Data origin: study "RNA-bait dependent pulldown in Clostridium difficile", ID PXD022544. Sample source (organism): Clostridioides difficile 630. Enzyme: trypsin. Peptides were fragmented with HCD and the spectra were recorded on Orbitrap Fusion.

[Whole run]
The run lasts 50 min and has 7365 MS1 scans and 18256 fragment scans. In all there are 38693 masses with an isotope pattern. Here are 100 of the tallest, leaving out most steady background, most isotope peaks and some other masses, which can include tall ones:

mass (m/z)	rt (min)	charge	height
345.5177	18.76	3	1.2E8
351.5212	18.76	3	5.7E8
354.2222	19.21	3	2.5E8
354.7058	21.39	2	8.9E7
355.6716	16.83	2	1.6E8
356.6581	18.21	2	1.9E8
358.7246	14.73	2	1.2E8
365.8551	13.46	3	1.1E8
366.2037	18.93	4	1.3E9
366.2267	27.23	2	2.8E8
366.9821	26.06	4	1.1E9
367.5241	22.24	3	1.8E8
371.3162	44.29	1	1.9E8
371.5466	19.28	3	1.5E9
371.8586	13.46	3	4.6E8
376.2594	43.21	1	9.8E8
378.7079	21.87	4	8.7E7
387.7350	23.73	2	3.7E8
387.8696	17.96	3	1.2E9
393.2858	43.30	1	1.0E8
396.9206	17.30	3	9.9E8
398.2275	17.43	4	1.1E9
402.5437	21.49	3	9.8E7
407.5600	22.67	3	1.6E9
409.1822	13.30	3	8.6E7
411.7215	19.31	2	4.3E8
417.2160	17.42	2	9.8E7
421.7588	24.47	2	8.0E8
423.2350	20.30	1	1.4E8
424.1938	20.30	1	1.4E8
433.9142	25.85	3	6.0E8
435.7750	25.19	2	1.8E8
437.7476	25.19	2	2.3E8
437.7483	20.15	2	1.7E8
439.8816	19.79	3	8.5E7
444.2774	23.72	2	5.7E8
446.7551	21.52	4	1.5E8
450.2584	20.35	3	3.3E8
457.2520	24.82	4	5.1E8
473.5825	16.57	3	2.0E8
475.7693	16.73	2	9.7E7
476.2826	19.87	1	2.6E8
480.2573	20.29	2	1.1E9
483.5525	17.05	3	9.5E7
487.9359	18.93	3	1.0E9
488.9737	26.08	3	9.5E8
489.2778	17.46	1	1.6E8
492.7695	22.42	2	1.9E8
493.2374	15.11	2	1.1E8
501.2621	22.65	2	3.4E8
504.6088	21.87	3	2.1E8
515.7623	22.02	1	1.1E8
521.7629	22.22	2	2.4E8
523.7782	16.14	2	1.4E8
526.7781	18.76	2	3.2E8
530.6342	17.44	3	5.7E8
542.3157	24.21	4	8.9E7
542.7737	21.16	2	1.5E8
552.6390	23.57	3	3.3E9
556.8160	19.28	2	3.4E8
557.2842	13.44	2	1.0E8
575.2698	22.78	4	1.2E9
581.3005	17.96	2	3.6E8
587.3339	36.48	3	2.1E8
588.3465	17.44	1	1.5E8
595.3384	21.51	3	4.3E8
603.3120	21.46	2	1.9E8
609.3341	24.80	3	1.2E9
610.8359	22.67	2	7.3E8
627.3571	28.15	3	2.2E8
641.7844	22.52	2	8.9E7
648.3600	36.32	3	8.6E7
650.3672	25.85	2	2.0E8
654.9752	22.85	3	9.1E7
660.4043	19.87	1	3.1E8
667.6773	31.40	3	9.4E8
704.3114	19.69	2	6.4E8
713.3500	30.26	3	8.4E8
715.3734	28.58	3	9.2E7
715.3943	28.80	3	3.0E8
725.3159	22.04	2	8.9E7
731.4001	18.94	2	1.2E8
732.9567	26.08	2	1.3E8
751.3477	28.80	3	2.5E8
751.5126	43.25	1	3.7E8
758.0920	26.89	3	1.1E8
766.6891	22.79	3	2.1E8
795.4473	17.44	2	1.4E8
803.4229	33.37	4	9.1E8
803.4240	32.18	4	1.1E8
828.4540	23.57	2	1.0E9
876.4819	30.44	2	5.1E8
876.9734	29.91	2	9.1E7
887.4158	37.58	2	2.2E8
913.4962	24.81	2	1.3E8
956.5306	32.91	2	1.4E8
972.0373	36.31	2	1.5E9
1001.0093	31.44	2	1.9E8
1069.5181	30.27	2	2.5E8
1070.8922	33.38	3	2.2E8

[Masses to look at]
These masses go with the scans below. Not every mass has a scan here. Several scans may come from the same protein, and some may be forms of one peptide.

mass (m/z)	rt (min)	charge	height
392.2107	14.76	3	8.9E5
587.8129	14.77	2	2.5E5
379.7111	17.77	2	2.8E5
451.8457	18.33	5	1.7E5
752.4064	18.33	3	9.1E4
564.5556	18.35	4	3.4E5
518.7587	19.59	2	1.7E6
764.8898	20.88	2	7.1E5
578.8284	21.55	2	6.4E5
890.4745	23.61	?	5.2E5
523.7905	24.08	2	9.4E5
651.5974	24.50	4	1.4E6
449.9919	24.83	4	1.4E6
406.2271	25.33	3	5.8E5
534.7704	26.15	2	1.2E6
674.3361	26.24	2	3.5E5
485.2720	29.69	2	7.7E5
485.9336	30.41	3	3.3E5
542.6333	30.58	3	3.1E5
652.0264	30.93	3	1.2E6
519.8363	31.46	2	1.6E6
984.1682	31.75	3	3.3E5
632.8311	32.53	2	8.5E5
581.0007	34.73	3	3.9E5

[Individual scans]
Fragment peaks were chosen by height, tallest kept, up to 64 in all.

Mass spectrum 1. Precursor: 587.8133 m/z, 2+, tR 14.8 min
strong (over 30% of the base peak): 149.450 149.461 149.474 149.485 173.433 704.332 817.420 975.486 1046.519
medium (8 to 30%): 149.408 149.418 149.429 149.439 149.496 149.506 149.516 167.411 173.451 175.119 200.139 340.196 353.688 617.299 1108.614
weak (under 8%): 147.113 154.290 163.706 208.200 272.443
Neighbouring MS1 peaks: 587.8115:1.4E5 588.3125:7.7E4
Rank 1: KAGTLSGGEAQR
Chance of being right: 0.99
From: UvrABC system protein A (uvrA, Q180Q9)
Ion assignments: 175.119: y1 | 200.139: b2 | 340.196: b4-18 | 617.299: y6 | 704.332: y7 | 817.420: y8 | 975.486: y10 | 1046.519: y11

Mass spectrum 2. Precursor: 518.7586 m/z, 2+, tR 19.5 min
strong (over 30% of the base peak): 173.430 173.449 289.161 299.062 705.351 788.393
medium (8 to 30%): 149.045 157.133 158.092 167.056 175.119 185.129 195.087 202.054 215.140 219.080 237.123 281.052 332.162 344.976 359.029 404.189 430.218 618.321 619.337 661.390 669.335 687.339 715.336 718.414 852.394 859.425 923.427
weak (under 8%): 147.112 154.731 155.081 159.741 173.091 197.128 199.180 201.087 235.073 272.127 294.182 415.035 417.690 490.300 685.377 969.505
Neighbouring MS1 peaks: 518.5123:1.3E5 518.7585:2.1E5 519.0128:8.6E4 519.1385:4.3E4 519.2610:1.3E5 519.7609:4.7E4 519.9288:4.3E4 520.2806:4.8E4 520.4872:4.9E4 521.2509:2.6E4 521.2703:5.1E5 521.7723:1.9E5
Rank 1: IAM(+15.99)STLDGGR
Chance of being right: 0.99
From: Butyryl-CoA dehydrogenase (bcd2, Q18AQ1)
Ion assignments: 157.133: a2 | 158.092: y1-17 | 175.119: y1 | 185.129: b2 | 197.128: int(TL-18) | 215.140: int(TL) | 219.080: int(AM(+15.99)) | 235.073: int(M(+15.99)S) | 289.161: y3 | 332.162: b3 | 404.189: y4 | 417.690: y8-18(2+) | 618.321: y6 | 687.339: y7-18 | 705.351: y7 | 788.393: y8-64 | 852.394: y8 | 859.425: y9-64 | 923.427: y9

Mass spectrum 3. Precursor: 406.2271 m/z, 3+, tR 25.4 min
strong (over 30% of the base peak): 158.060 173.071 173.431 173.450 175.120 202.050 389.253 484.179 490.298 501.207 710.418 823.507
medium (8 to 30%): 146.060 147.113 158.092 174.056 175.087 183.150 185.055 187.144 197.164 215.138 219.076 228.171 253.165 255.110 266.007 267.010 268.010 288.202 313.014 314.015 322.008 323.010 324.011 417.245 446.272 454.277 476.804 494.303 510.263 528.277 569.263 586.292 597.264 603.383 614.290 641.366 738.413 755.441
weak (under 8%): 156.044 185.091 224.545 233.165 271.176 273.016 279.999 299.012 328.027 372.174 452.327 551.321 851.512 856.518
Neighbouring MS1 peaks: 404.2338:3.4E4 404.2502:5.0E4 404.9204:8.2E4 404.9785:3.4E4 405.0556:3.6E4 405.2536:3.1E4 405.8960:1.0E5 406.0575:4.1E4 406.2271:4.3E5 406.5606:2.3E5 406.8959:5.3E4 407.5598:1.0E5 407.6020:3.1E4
Rank 1: DNDRLITTLR
Chance of being right: 0.99
From: UvrABC system protein A (uvrA, Q180Q9)
Ion assignments: 158.092: y1-17 | 175.120: y1 | 271.176: y2-17 | 288.202: y2 | 389.253: y3 | 484.179: b4-17 | 490.298: y4 | 494.303: y8(2+) | 501.207: b4 | 551.321: y9(2+) | 586.292: a5 | 597.264: b5-17 | 603.383: y5 | 614.290: b5

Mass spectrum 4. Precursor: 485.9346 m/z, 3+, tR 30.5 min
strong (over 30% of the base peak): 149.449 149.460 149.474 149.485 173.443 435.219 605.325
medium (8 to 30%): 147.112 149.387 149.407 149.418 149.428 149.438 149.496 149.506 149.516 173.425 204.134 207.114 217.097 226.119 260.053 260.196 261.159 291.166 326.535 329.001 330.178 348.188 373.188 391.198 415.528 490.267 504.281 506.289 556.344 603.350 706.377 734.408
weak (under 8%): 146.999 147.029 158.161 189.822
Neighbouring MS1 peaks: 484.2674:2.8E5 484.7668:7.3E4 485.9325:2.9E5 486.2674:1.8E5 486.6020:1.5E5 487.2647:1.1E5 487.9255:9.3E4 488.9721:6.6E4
Rank 1: DKFIVFTGLSGSGK
Chance of being right: 0.99
From: UvrABC system protein A (uvrA, Q180Q9)
Ion assignments: 147.112: y1 | 204.134: y2 | 226.119: b2-18 | 291.166: y3 | 330.178: y4-18 | 348.188: y4 | 373.188: b3-18 | 391.198: b3 | 435.219: y5 | 504.281: b4 | 603.350: b5 | 605.325: y7 | 706.377: y8

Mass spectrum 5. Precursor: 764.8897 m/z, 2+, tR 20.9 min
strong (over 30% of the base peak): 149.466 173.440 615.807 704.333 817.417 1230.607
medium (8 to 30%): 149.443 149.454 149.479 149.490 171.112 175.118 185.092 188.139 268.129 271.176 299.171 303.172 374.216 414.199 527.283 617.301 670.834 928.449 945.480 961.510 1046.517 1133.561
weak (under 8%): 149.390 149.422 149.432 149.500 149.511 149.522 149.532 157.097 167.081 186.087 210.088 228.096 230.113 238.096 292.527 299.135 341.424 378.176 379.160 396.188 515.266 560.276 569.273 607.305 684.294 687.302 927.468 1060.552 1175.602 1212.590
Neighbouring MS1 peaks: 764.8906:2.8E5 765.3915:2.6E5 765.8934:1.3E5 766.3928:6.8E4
Rank 1: LGQPSTQLSGGEAQR
Chance of being right: 0.99
From: UvrABC system protein A (uvrA, Q180Q9)
Ion assignments: 157.097: int(PS-28) | 167.081: int(PS-18) | 171.112: b2 | 175.118: y1 | 185.092: int(PS) | 186.087: int(GQ) | 230.113: int(TQ) | 271.176: a3 | 299.171: b3 | 303.172: y2 | 374.216: y3 | 414.199: int(QPST) | 527.283: int(PSTQL) | 560.276: y5 | 607.305: y12-17(2+) | 615.807: y12(2+) | 617.301: y6 | 670.834: y13-18(2+) | 687.302: y7-17 | 704.333: y7 | 817.417: y8 | 927.468: y9-18 | 928.449: y9-17 | 945.480: y9 | 1046.517: y10 | 1133.561: y11 | 1212.590: y12-18 | 1230.607: y12

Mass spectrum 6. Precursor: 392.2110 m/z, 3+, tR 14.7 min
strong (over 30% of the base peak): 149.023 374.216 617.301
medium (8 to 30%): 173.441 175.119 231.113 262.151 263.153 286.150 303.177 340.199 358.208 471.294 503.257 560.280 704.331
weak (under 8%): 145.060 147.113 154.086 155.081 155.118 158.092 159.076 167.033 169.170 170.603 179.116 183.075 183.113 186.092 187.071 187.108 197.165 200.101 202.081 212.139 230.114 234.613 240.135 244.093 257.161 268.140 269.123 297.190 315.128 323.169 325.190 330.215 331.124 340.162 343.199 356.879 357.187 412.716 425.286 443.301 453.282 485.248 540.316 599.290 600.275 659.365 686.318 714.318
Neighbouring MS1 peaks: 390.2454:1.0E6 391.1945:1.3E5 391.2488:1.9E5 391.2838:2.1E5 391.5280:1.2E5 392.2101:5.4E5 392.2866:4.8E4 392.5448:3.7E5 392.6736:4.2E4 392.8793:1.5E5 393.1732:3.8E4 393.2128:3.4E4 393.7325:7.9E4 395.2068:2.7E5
The same neutral mass as scan 1, in a different charge state and at about the same time. The peaks in common include scan 1's y1, y6 and y7.
Rank 1: KAGTLSGGEAQR
Chance of being right: 0.99
From: UvrABC system protein A (uvrA, Q180Q9)
Ion assignments: 145.060: int(SG) | 158.092: y1-17 | 159.076: int(GT) | 170.603: b4-18(2+) | 175.119: y1 | 183.113: b2-17 | 187.071: int(GE) | 200.101: int(AQ) | 202.081: int(SGG) | 230.114: int(AGT) | 240.135: b3-17 | 244.093: int(GGE) | 257.161: b3 | 286.150: y2-17 | 303.177: y2 | 315.128: int(GGEA) | 330.215: a4 | 331.124: int(SGGE) | 340.199: b4-18 | 343.199: int(AGTL) | 357.187: y3-17 | 358.208: b4 | 374.216: y3 | 443.301: a5 | 453.282: b5-18 | 471.294: b5 | 485.248: y4-18 | 503.257: y4 | 540.316: b6-18 | 560.280: y5 | 599.290: y6-18 | 600.275: y6-17 | 617.301: y6 | 686.318: y7-18 | 704.331: y7

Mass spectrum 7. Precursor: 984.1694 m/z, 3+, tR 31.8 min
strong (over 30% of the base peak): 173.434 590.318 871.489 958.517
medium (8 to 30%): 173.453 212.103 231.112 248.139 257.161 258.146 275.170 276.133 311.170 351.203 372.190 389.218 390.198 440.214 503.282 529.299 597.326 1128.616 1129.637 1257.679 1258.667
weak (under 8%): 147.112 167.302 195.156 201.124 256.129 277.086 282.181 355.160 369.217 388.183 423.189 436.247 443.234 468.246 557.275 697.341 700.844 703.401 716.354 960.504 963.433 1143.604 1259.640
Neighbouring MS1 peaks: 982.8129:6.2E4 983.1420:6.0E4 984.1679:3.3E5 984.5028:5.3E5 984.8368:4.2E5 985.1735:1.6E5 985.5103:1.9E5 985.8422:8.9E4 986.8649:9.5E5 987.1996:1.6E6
Rank 1: QFLGQM(+15.99)EKPNVEYIEGLSPAISIDQK
Chance of being right: 0.90
From: UvrABC system protein A (uvrA, Q180Q9)
Ion assignments: 147.112: y1 | 201.124: int(LS) | 212.103: int(PN) | 248.139: a2 | 256.129: int(SPA) | 257.161: y2-18 | 258.146: y2-17 | 275.170: y2 | 276.133: b2 | 277.086: int(M(+15.99)E) | 282.181: int(PAI) | 311.170: int(PNV) | 372.190: b3-17 | 389.218: b3 | 390.198: y3 | 436.247: y8(2+) | 440.214: int(PNVE) | 503.282: y4 | 557.275: b5-17 | 590.318: y5 | 597.326: int(PAISID) | 703.401: y6 | 871.489: y8 | 958.517: y9 | 1128.616: y11 | 1257.679: y12

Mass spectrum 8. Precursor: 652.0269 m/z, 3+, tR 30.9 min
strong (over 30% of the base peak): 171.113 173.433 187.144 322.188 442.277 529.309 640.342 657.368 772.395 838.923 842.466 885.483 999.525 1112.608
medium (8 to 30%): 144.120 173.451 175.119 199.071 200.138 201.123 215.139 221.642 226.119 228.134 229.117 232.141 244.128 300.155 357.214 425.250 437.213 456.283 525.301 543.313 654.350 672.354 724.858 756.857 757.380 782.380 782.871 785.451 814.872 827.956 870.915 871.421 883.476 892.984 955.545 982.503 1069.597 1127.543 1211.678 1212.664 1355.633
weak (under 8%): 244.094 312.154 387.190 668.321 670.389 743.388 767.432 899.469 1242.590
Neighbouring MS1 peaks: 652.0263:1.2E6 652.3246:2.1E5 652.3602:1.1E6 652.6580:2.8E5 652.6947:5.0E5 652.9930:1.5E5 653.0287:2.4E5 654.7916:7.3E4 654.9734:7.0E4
Rank 1: GIESIDKVINIDQSPIGR
Chance of being right: 0.99
From: UvrABC system protein A (uvrA, Q180Q9)
Ion assignments: 171.113: b2 | 175.119: y1 | 200.138: int(IN-28) | 201.123: int(SI) | 221.642: y4(2+) | 228.134: int(IN) | 229.117: int(ID) | 232.141: y2 | 244.094: int(DQ) | 244.128: int(DK) | 300.155: b3 | 357.214: int(IDK) | 387.190: b4 | 425.250: y4-17 | 442.277: y4 | 456.283: int(IDKV) | 529.309: y5 | 640.342: y6-17 | 657.368: y6 | 670.389: y12(2+) | 743.388: b7 | 772.395: y7 | 827.956: y15(2+) | 842.466: b8 | 883.476: y16-18(2+) | 885.483: y8 | 955.545: b9 | 982.503: y9-17 | 999.525: y9 | 1069.597: b10 | 1112.608: y10 | 1211.678: y11

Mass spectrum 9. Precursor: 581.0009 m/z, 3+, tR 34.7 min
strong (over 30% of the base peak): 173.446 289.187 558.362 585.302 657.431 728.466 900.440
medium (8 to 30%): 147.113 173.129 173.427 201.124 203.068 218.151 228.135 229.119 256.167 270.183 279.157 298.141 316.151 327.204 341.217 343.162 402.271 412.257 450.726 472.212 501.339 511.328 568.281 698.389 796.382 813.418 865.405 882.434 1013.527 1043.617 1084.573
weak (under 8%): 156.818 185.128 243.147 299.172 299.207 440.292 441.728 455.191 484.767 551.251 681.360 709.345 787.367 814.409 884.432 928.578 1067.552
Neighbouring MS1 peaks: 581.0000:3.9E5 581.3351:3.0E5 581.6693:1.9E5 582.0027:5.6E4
Rank 1: NKNDLIDSLAVGVLAAK
Chance of being right: 0.99
From: Cell surface protein cwp66 (cwp66, Q183M7)
Ion assignments: 147.113: y1 | 185.128: int(LA) | 201.124: y2-17 | 203.068: int(DS) | 218.151: y2 | 228.135: int(AVG) | 229.119: int(DL) | 243.147: b2 | 256.167: int(VGV) | 270.183: int(GVL) | 289.187: y3 | 298.141: int(IDS-18) | 316.151: int(IDS) | 327.204: int(AVGV) | 341.217: int(LAVG) | 343.162: int(NDL) | 402.271: y4 | 441.728: b8-18(2+) | 450.726: b8(2+) | 455.191: b4-17 | 472.212: b4 | 501.339: y5 | 558.362: y6 | 568.281: b5-17 | 585.302: b5 | 657.431: y7 | 681.360: b6-17 | 698.389: b6 | 728.466: y8 | 796.382: b7-17 | 813.418: b7 | 882.434: b8-18 | 900.440: b8 | 928.578: y10 | 1013.527: b9 | 1043.617: y11 | 1067.552: b10-17 | 1084.573: b10

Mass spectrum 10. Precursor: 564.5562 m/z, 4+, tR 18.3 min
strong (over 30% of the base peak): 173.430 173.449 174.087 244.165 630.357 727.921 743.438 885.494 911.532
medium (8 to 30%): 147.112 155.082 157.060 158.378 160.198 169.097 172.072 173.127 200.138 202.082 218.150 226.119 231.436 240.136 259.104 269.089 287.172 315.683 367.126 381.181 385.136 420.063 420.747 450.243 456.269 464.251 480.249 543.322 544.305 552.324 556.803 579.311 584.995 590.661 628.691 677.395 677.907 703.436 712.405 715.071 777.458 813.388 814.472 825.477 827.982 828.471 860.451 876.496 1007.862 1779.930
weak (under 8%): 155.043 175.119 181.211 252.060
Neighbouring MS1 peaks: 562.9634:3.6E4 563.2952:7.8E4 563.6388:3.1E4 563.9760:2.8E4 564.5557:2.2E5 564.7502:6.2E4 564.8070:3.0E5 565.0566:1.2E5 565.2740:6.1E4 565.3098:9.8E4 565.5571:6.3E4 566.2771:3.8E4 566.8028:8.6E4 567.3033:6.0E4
Rank 1: NSGNIDTVTGKKEPAISGNKPK
Chance of being right: 0.99
From: Cell surface protein cwp66 (cwp66, Q183M7)
Ion assignments: 147.112: y1 | 169.097: int(PA) | 172.072: int(GN) | 174.087: a2 | 202.082: b2 | 244.165: y2 | 259.104: b3 | 287.172: int(TGK) | 315.683: y6(2+) | 456.269: y9(2+) | 543.322: y5 | 552.324: y16(3+) | 590.661: y17(3+) | 630.357: y6 | 677.395: y13(2+) | 727.921: y14(2+) | 743.438: y7 | 777.458: y15(2+) | 814.472: y8 | 827.982: y16(2+) | 876.496: y17-18(2+) | 885.494: y17(2+) | 911.532: y9

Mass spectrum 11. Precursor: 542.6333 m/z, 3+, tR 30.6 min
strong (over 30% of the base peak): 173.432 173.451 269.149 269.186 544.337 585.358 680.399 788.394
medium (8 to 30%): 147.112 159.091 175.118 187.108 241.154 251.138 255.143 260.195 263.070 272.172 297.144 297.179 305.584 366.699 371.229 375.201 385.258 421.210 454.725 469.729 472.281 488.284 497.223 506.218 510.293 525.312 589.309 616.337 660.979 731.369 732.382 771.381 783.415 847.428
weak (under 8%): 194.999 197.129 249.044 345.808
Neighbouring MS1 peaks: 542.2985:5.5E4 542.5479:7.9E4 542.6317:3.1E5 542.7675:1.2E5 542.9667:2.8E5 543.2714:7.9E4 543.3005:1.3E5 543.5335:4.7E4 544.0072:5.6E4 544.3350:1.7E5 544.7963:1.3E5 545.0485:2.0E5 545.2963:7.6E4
Rank 1: KLETLM(+15.99)DVGLSYIK
Chance of being right: 0.99
From: UvrABC system protein A (uvrA, Q180Q9)
Ion assignments: 147.112: y1 | 260.195: y2 | 366.699: b6(2+) | 371.229: b3 | 421.210: int(GLSY) | 472.281: b4 | 510.293: y4 | 585.358: b5 | 680.399: y6 | 732.382: b6 | 847.428: b7

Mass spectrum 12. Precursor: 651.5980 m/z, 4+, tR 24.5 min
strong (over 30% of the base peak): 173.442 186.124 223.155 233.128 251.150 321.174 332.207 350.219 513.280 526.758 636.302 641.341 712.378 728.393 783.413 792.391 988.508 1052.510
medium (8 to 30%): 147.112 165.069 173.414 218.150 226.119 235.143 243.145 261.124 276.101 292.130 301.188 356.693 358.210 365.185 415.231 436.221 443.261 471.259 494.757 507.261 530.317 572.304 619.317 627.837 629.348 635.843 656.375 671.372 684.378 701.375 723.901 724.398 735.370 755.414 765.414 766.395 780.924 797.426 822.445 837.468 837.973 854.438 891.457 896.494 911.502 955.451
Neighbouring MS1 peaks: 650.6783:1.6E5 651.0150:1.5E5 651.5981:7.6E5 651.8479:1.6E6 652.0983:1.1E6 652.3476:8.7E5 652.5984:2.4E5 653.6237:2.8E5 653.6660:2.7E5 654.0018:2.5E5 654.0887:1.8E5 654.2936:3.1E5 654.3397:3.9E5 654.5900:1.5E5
Rank 1: HLVYQAAINKDLGKPYGVEAAM(+15.99)AK
Chance of being right: 0.99
From: Butyryl-CoA dehydrogenase (bcd2, Q18AQ1)
Ion assignments: 147.112: y1 | 186.124: int(GK) | 218.150: y2 | 223.155: a2 | 233.128: int(PY-28) | 243.145: int(NK) | 251.150: b2 | 261.124: int(PY) | 292.130: int(YQ) | 301.188: y3-64 | 321.174: b5(2+) | 332.207: b3-18 | 350.219: b3 | 356.693: b6(2+) | 365.185: y3 | 436.221: y4 | 443.261: y5-64 | 471.259: int(INKD) | 494.757: y10-64(2+) | 507.261: y5 | 513.280: b4 | 526.758: y10(2+) | 572.304: y6-64 | 619.317: y12(2+) | 636.302: y6 | 641.341: b5 | 671.372: y7-64 | 712.378: b6 | 728.393: y8-64 | 735.370: y7 | 765.414: y15-64(2+) | 766.395: b7-17 | 783.413: b7 | 792.391: y8 | 797.426: y15(2+) | 822.445: y16-64(2+) | 854.438: y16(2+) | 891.457: y9-64 | 896.494: b8 | 955.451: y9 | 988.508: y10-64 | 1052.510: y10

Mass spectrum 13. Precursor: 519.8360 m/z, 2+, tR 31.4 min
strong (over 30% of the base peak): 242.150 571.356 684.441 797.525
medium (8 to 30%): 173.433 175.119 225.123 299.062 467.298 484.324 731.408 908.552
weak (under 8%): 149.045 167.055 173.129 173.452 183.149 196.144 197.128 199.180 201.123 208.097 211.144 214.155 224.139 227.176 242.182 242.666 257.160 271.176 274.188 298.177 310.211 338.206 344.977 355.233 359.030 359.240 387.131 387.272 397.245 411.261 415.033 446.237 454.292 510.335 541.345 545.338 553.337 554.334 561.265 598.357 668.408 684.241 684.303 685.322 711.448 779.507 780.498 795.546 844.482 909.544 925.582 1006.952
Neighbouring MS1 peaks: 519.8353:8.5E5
Rank 1: LQILSPIVR
Chance of being right: 0.99
From: UvrABC system protein A (uvrA, Q180Q9)
Ion assignments: 173.129: int(LS-28) | 175.119: y1 | 183.149: int(PI-28) | 199.180: int(IL-28) | 201.123: int(LS) | 211.144: int(PI) | 214.155: a2 | 224.139: b2-18 | 225.123: b2-17 | 227.176: int(IL) | 242.150: b2 | 242.666: y4(2+) | 257.160: y2-17 | 274.188: y2 | 298.177: int(LSP) | 310.211: int(PIV) | 338.206: b3-17 | 355.233: b3 | 387.272: y3 | 397.245: int(SPIV) | 411.261: int(ILSP) | 454.292: y8-18(2+) | 467.298: y4-17 | 484.324: y4 | 554.334: y5-17 | 571.356: y5 | 684.441: y6 | 779.507: y7-18 | 780.498: y7-17 | 797.525: y7 | 908.552: y8-17 | 925.582: y8

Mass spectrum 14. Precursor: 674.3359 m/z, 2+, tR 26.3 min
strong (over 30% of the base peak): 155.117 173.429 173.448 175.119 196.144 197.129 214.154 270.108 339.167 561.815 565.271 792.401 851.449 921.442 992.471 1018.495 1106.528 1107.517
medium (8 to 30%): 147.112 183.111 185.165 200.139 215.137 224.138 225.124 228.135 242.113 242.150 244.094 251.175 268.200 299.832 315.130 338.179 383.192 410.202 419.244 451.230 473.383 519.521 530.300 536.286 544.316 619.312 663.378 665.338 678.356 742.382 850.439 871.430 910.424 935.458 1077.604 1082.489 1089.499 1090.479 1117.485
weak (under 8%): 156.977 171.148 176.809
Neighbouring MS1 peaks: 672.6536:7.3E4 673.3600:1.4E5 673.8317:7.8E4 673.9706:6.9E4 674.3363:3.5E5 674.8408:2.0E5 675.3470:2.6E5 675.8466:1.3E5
Rank 1: QLNAENINFER
Chance of being right: 0.99
From: Cell surface protein cwp66 (cwp66, Q183M7)
Ion assignments: 175.119: y1 | 214.154: a2 | 224.138: b2-18 | 225.124: b2-17 | 242.150: b2 | 315.130: int(NAE) | 338.179: b3-18 | 339.167: b3-17 | 410.202: b4-17 | 451.230: y3 | 565.271: y4 | 678.356: y5 | 792.401: y6 | 921.442: y7 | 992.471: y8 | 1089.499: y9-17 | 1106.528: y9

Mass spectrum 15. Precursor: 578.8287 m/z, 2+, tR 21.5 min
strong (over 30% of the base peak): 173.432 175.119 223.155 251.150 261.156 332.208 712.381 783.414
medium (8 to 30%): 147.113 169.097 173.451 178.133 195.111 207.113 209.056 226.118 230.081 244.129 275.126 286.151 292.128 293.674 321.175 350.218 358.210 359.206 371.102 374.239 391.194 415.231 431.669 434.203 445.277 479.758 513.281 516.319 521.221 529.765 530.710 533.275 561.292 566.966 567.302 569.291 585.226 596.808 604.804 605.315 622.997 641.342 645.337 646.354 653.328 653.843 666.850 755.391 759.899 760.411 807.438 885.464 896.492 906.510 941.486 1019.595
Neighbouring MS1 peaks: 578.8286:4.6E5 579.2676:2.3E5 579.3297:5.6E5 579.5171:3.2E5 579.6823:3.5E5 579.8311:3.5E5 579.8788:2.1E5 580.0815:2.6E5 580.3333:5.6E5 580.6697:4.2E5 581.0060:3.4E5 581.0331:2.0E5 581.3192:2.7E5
Relative to scan 12, this peptide measures about 1446.72 Da lighter. The peaks in common include that scan's b3, b4, b5, b5(2+), b6, b7, b8 and y1.
Rank 1: HLVYQAAINK
Chance of being right: 0.99
From: Butyryl-CoA dehydrogenase (bcd2, Q18AQ1)
Ion assignments: 147.113: y1 | 223.155: a2 | 244.129: y2-17 | 251.150: b2 | 261.156: y2 | 292.128: int(YQ) | 321.175: b5(2+) | 332.208: b3-18 | 350.218: b3 | 374.239: y3 | 434.203: int(YQAA) | 445.277: y4 | 513.281: b4 | 516.319: y5 | 641.342: b5 | 712.381: b6 | 783.414: b7 | 807.438: y7 | 896.492: b8 | 906.510: y8 | 1019.595: y9

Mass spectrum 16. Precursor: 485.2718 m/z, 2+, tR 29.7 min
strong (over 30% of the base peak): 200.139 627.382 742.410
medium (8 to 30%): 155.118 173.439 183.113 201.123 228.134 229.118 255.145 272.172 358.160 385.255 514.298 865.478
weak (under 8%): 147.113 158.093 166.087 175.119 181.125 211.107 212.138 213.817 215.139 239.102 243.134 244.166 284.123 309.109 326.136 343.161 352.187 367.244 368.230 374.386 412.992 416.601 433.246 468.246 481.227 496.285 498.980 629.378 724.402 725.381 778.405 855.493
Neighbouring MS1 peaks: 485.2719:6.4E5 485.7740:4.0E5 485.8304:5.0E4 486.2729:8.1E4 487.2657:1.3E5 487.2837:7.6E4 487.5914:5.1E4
Rank 1: NIDLELPR
Chance of being right: 0.99
From: UvrABC system protein A (uvrA, Q180Q9)
Ion assignments: 158.093: y1-17 | 175.119: y1 | 200.139: a2 | 201.123: int(ID-28) | 211.107: b2-17 | 215.139: int(LE-28) | 228.134: b2 | 229.118: int(ID) | 243.134: int(LE) | 255.145: y2-17 | 272.172: y2 | 326.136: b3-17 | 343.161: b3 | 358.160: int(DLE) | 367.244: y3-18 | 368.230: y3-17 | 385.255: y3 | 496.285: y4-18 | 514.298: y4 | 627.382: y5 | 724.402: y6-18 | 725.381: y6-17 | 742.410: y6 | 778.405: b7-17 | 855.493: y7

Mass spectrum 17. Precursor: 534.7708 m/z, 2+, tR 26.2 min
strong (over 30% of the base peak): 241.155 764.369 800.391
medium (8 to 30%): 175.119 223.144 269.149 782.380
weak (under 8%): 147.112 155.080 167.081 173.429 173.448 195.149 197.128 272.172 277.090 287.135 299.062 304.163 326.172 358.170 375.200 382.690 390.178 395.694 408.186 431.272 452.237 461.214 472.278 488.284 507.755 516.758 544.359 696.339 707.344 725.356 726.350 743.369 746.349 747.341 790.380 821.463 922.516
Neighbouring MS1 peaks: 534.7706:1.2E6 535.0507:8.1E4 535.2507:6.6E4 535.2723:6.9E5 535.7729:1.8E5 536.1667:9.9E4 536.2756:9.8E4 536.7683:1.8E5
Rank 1: unidentified

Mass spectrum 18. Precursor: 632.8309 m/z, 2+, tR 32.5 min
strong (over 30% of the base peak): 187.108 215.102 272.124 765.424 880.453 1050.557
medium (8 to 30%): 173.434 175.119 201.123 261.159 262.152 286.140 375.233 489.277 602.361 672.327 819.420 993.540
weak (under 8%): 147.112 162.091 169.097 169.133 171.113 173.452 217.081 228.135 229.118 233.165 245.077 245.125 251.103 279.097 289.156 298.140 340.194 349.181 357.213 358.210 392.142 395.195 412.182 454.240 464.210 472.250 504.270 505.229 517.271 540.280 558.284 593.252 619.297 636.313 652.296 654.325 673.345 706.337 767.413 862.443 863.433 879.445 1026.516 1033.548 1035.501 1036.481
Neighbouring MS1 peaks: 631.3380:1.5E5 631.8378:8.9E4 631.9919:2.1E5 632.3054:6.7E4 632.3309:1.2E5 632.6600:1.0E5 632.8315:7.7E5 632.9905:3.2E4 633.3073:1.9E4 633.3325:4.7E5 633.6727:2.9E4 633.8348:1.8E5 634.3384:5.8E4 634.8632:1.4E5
Rank 1: DVGLDYLNLSR
Chance of being right: 0.99
From: UvrABC system protein A (uvrA, Q180Q9)
Ion assignments: 171.113: int(GL) | 175.119: y1 | 187.108: a2 | 201.123: int(LS) | 215.102: b2 | 228.135: int(LN) | 229.118: int(LD) | 245.125: y2-17 | 251.103: int(DY-28) | 262.152: y2 | 272.124: b3 | 279.097: int(DY) | 286.140: int(GLD) | 358.210: y3-17 | 375.233: y3 | 472.250: y4-17 | 489.277: y4 | 517.271: y9-17(2+) | 602.361: y5 | 765.424: y6 | 862.443: y7-18 | 863.433: y7-17 | 880.453: y7 | 993.540: y8 | 1050.557: y9

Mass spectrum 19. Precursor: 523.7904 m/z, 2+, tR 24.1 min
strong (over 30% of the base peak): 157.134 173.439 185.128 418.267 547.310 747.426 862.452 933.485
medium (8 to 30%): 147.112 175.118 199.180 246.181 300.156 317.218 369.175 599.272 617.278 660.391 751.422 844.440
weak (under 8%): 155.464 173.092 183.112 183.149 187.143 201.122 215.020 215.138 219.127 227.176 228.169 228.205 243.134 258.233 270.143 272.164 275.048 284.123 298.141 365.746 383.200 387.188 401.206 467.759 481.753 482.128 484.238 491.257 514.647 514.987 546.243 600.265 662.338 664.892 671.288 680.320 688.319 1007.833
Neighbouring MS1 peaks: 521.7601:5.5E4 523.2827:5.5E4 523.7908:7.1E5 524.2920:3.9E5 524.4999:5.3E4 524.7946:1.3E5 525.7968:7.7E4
Rank 1: LADSIETAVK
Chance of being right: 0.99
From: UvrABC system protein A (uvrA, Q180Q9)
Ion assignments: 147.112: y1 | 157.134: a2 | 173.092: int(TA) | 183.112: int(SI-18) | 185.128: b2 | 201.122: int(SI) | 215.138: int(IE-28) | 228.169: y2-18 | 243.134: int(IE) | 246.181: y2 | 300.156: b3 | 317.218: y3 | 369.175: b4-18 | 387.188: b4 | 401.206: int(ETAV) | 418.267: y4 | 547.310: y5 | 660.391: y6 | 747.426: y7 | 844.440: y8-18 | 862.452: y8 | 933.485: y9

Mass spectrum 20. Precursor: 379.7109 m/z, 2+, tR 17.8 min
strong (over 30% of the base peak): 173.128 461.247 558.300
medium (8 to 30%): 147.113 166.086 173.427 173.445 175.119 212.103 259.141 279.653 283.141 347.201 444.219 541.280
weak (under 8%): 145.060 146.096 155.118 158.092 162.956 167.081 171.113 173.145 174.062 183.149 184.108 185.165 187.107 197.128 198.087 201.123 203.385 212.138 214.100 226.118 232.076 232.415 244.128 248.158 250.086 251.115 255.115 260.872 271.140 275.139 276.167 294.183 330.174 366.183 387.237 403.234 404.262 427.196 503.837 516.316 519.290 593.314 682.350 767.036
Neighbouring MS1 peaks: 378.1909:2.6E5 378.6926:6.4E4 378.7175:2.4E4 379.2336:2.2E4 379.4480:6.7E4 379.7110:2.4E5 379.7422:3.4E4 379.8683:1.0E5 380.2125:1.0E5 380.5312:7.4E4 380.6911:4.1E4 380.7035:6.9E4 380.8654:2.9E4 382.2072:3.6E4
Rank 1: SLPNATR
Chance of being right: 0.90
From: Cell surface protein cwp66 (cwp66, Q183M7)
Ion assignments: 158.092: y1-17 | 173.128: a2 | 175.119: y1 | 184.108: int(PN-28) | 201.123: b2 | 212.103: int(PN) | 259.141: y2-17 | 271.140: y5-17(2+) | 276.167: y2 | 279.653: y5(2+) | 283.141: int(PNA) | 330.174: y3-17 | 347.201: y3 | 444.219: y4-17 | 461.247: y4 | 558.300: y5

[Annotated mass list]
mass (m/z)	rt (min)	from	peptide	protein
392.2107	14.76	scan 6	KAGTLSGGEAQR	uvrA
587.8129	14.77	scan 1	KAGTLSGGEAQR	uvrA
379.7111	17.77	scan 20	SLPNATR	cwp66
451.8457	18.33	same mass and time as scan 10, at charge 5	NSGNIDTVTGKKEPAISGNKPK	cwp66
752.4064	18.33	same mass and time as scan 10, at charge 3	NSGNIDTVTGKKEPAISGNKPK	cwp66
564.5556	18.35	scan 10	NSGNIDTVTGKKEPAISGNKPK	cwp66
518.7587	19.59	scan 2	IAM(+15.99)STLDGGR	bcd2
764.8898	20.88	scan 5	LGQPSTQLSGGEAQR	uvrA
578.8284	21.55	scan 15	HLVYQAAINK	bcd2
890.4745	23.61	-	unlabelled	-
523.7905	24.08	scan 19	LADSIETAVK	uvrA
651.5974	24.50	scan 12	HLVYQAAINKDLGKPYGVEAAM(+15.99)AK	bcd2
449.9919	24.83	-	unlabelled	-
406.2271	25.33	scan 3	DNDRLITTLR	uvrA
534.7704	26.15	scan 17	unlabelled	-
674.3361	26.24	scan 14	QLNAENINFER	cwp66
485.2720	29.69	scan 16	NIDLELPR	uvrA
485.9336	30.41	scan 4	DKFIVFTGLSGSGK	uvrA
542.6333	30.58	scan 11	KLETLM(+15.99)DVGLSYIK	uvrA
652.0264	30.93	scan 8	GIESIDKVINIDQSPIGR	uvrA
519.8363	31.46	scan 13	LQILSPIVR	uvrA
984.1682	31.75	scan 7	QFLGQM(+15.99)EKPNVEYIEGLSPAISIDQK	uvrA
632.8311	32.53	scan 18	DVGLDYLNLSR	uvrA
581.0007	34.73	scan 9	NKNDLIDSLAVGVLAAK	cwp66

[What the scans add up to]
- Scans 1, 3, 4, 5, 6, 7, 8, 11, 13, 16, 18 and 19: 11 peptides of UvrABC system protein A (uvrA, Q180Q9). These scans cover residues 17-38, 64-89, 149-157, 218-227, 474-496, 525-534, 678-695 and 809-837 of its 941 residues.
- Scans 2, 12 and 15: 3 peptides of Butyryl-CoA dehydrogenase (bcd2, Q18AQ1). These scans cover residues 233-242 and 296-319 of its 378 residues.
- Scans 9, 10, 14 and 20: 4 peptides of Cell surface protein cwp66 (cwp66, Q183M7). These scans cover residues 121-131, 223-229, 264-280 and 477-498 of its 610 residues.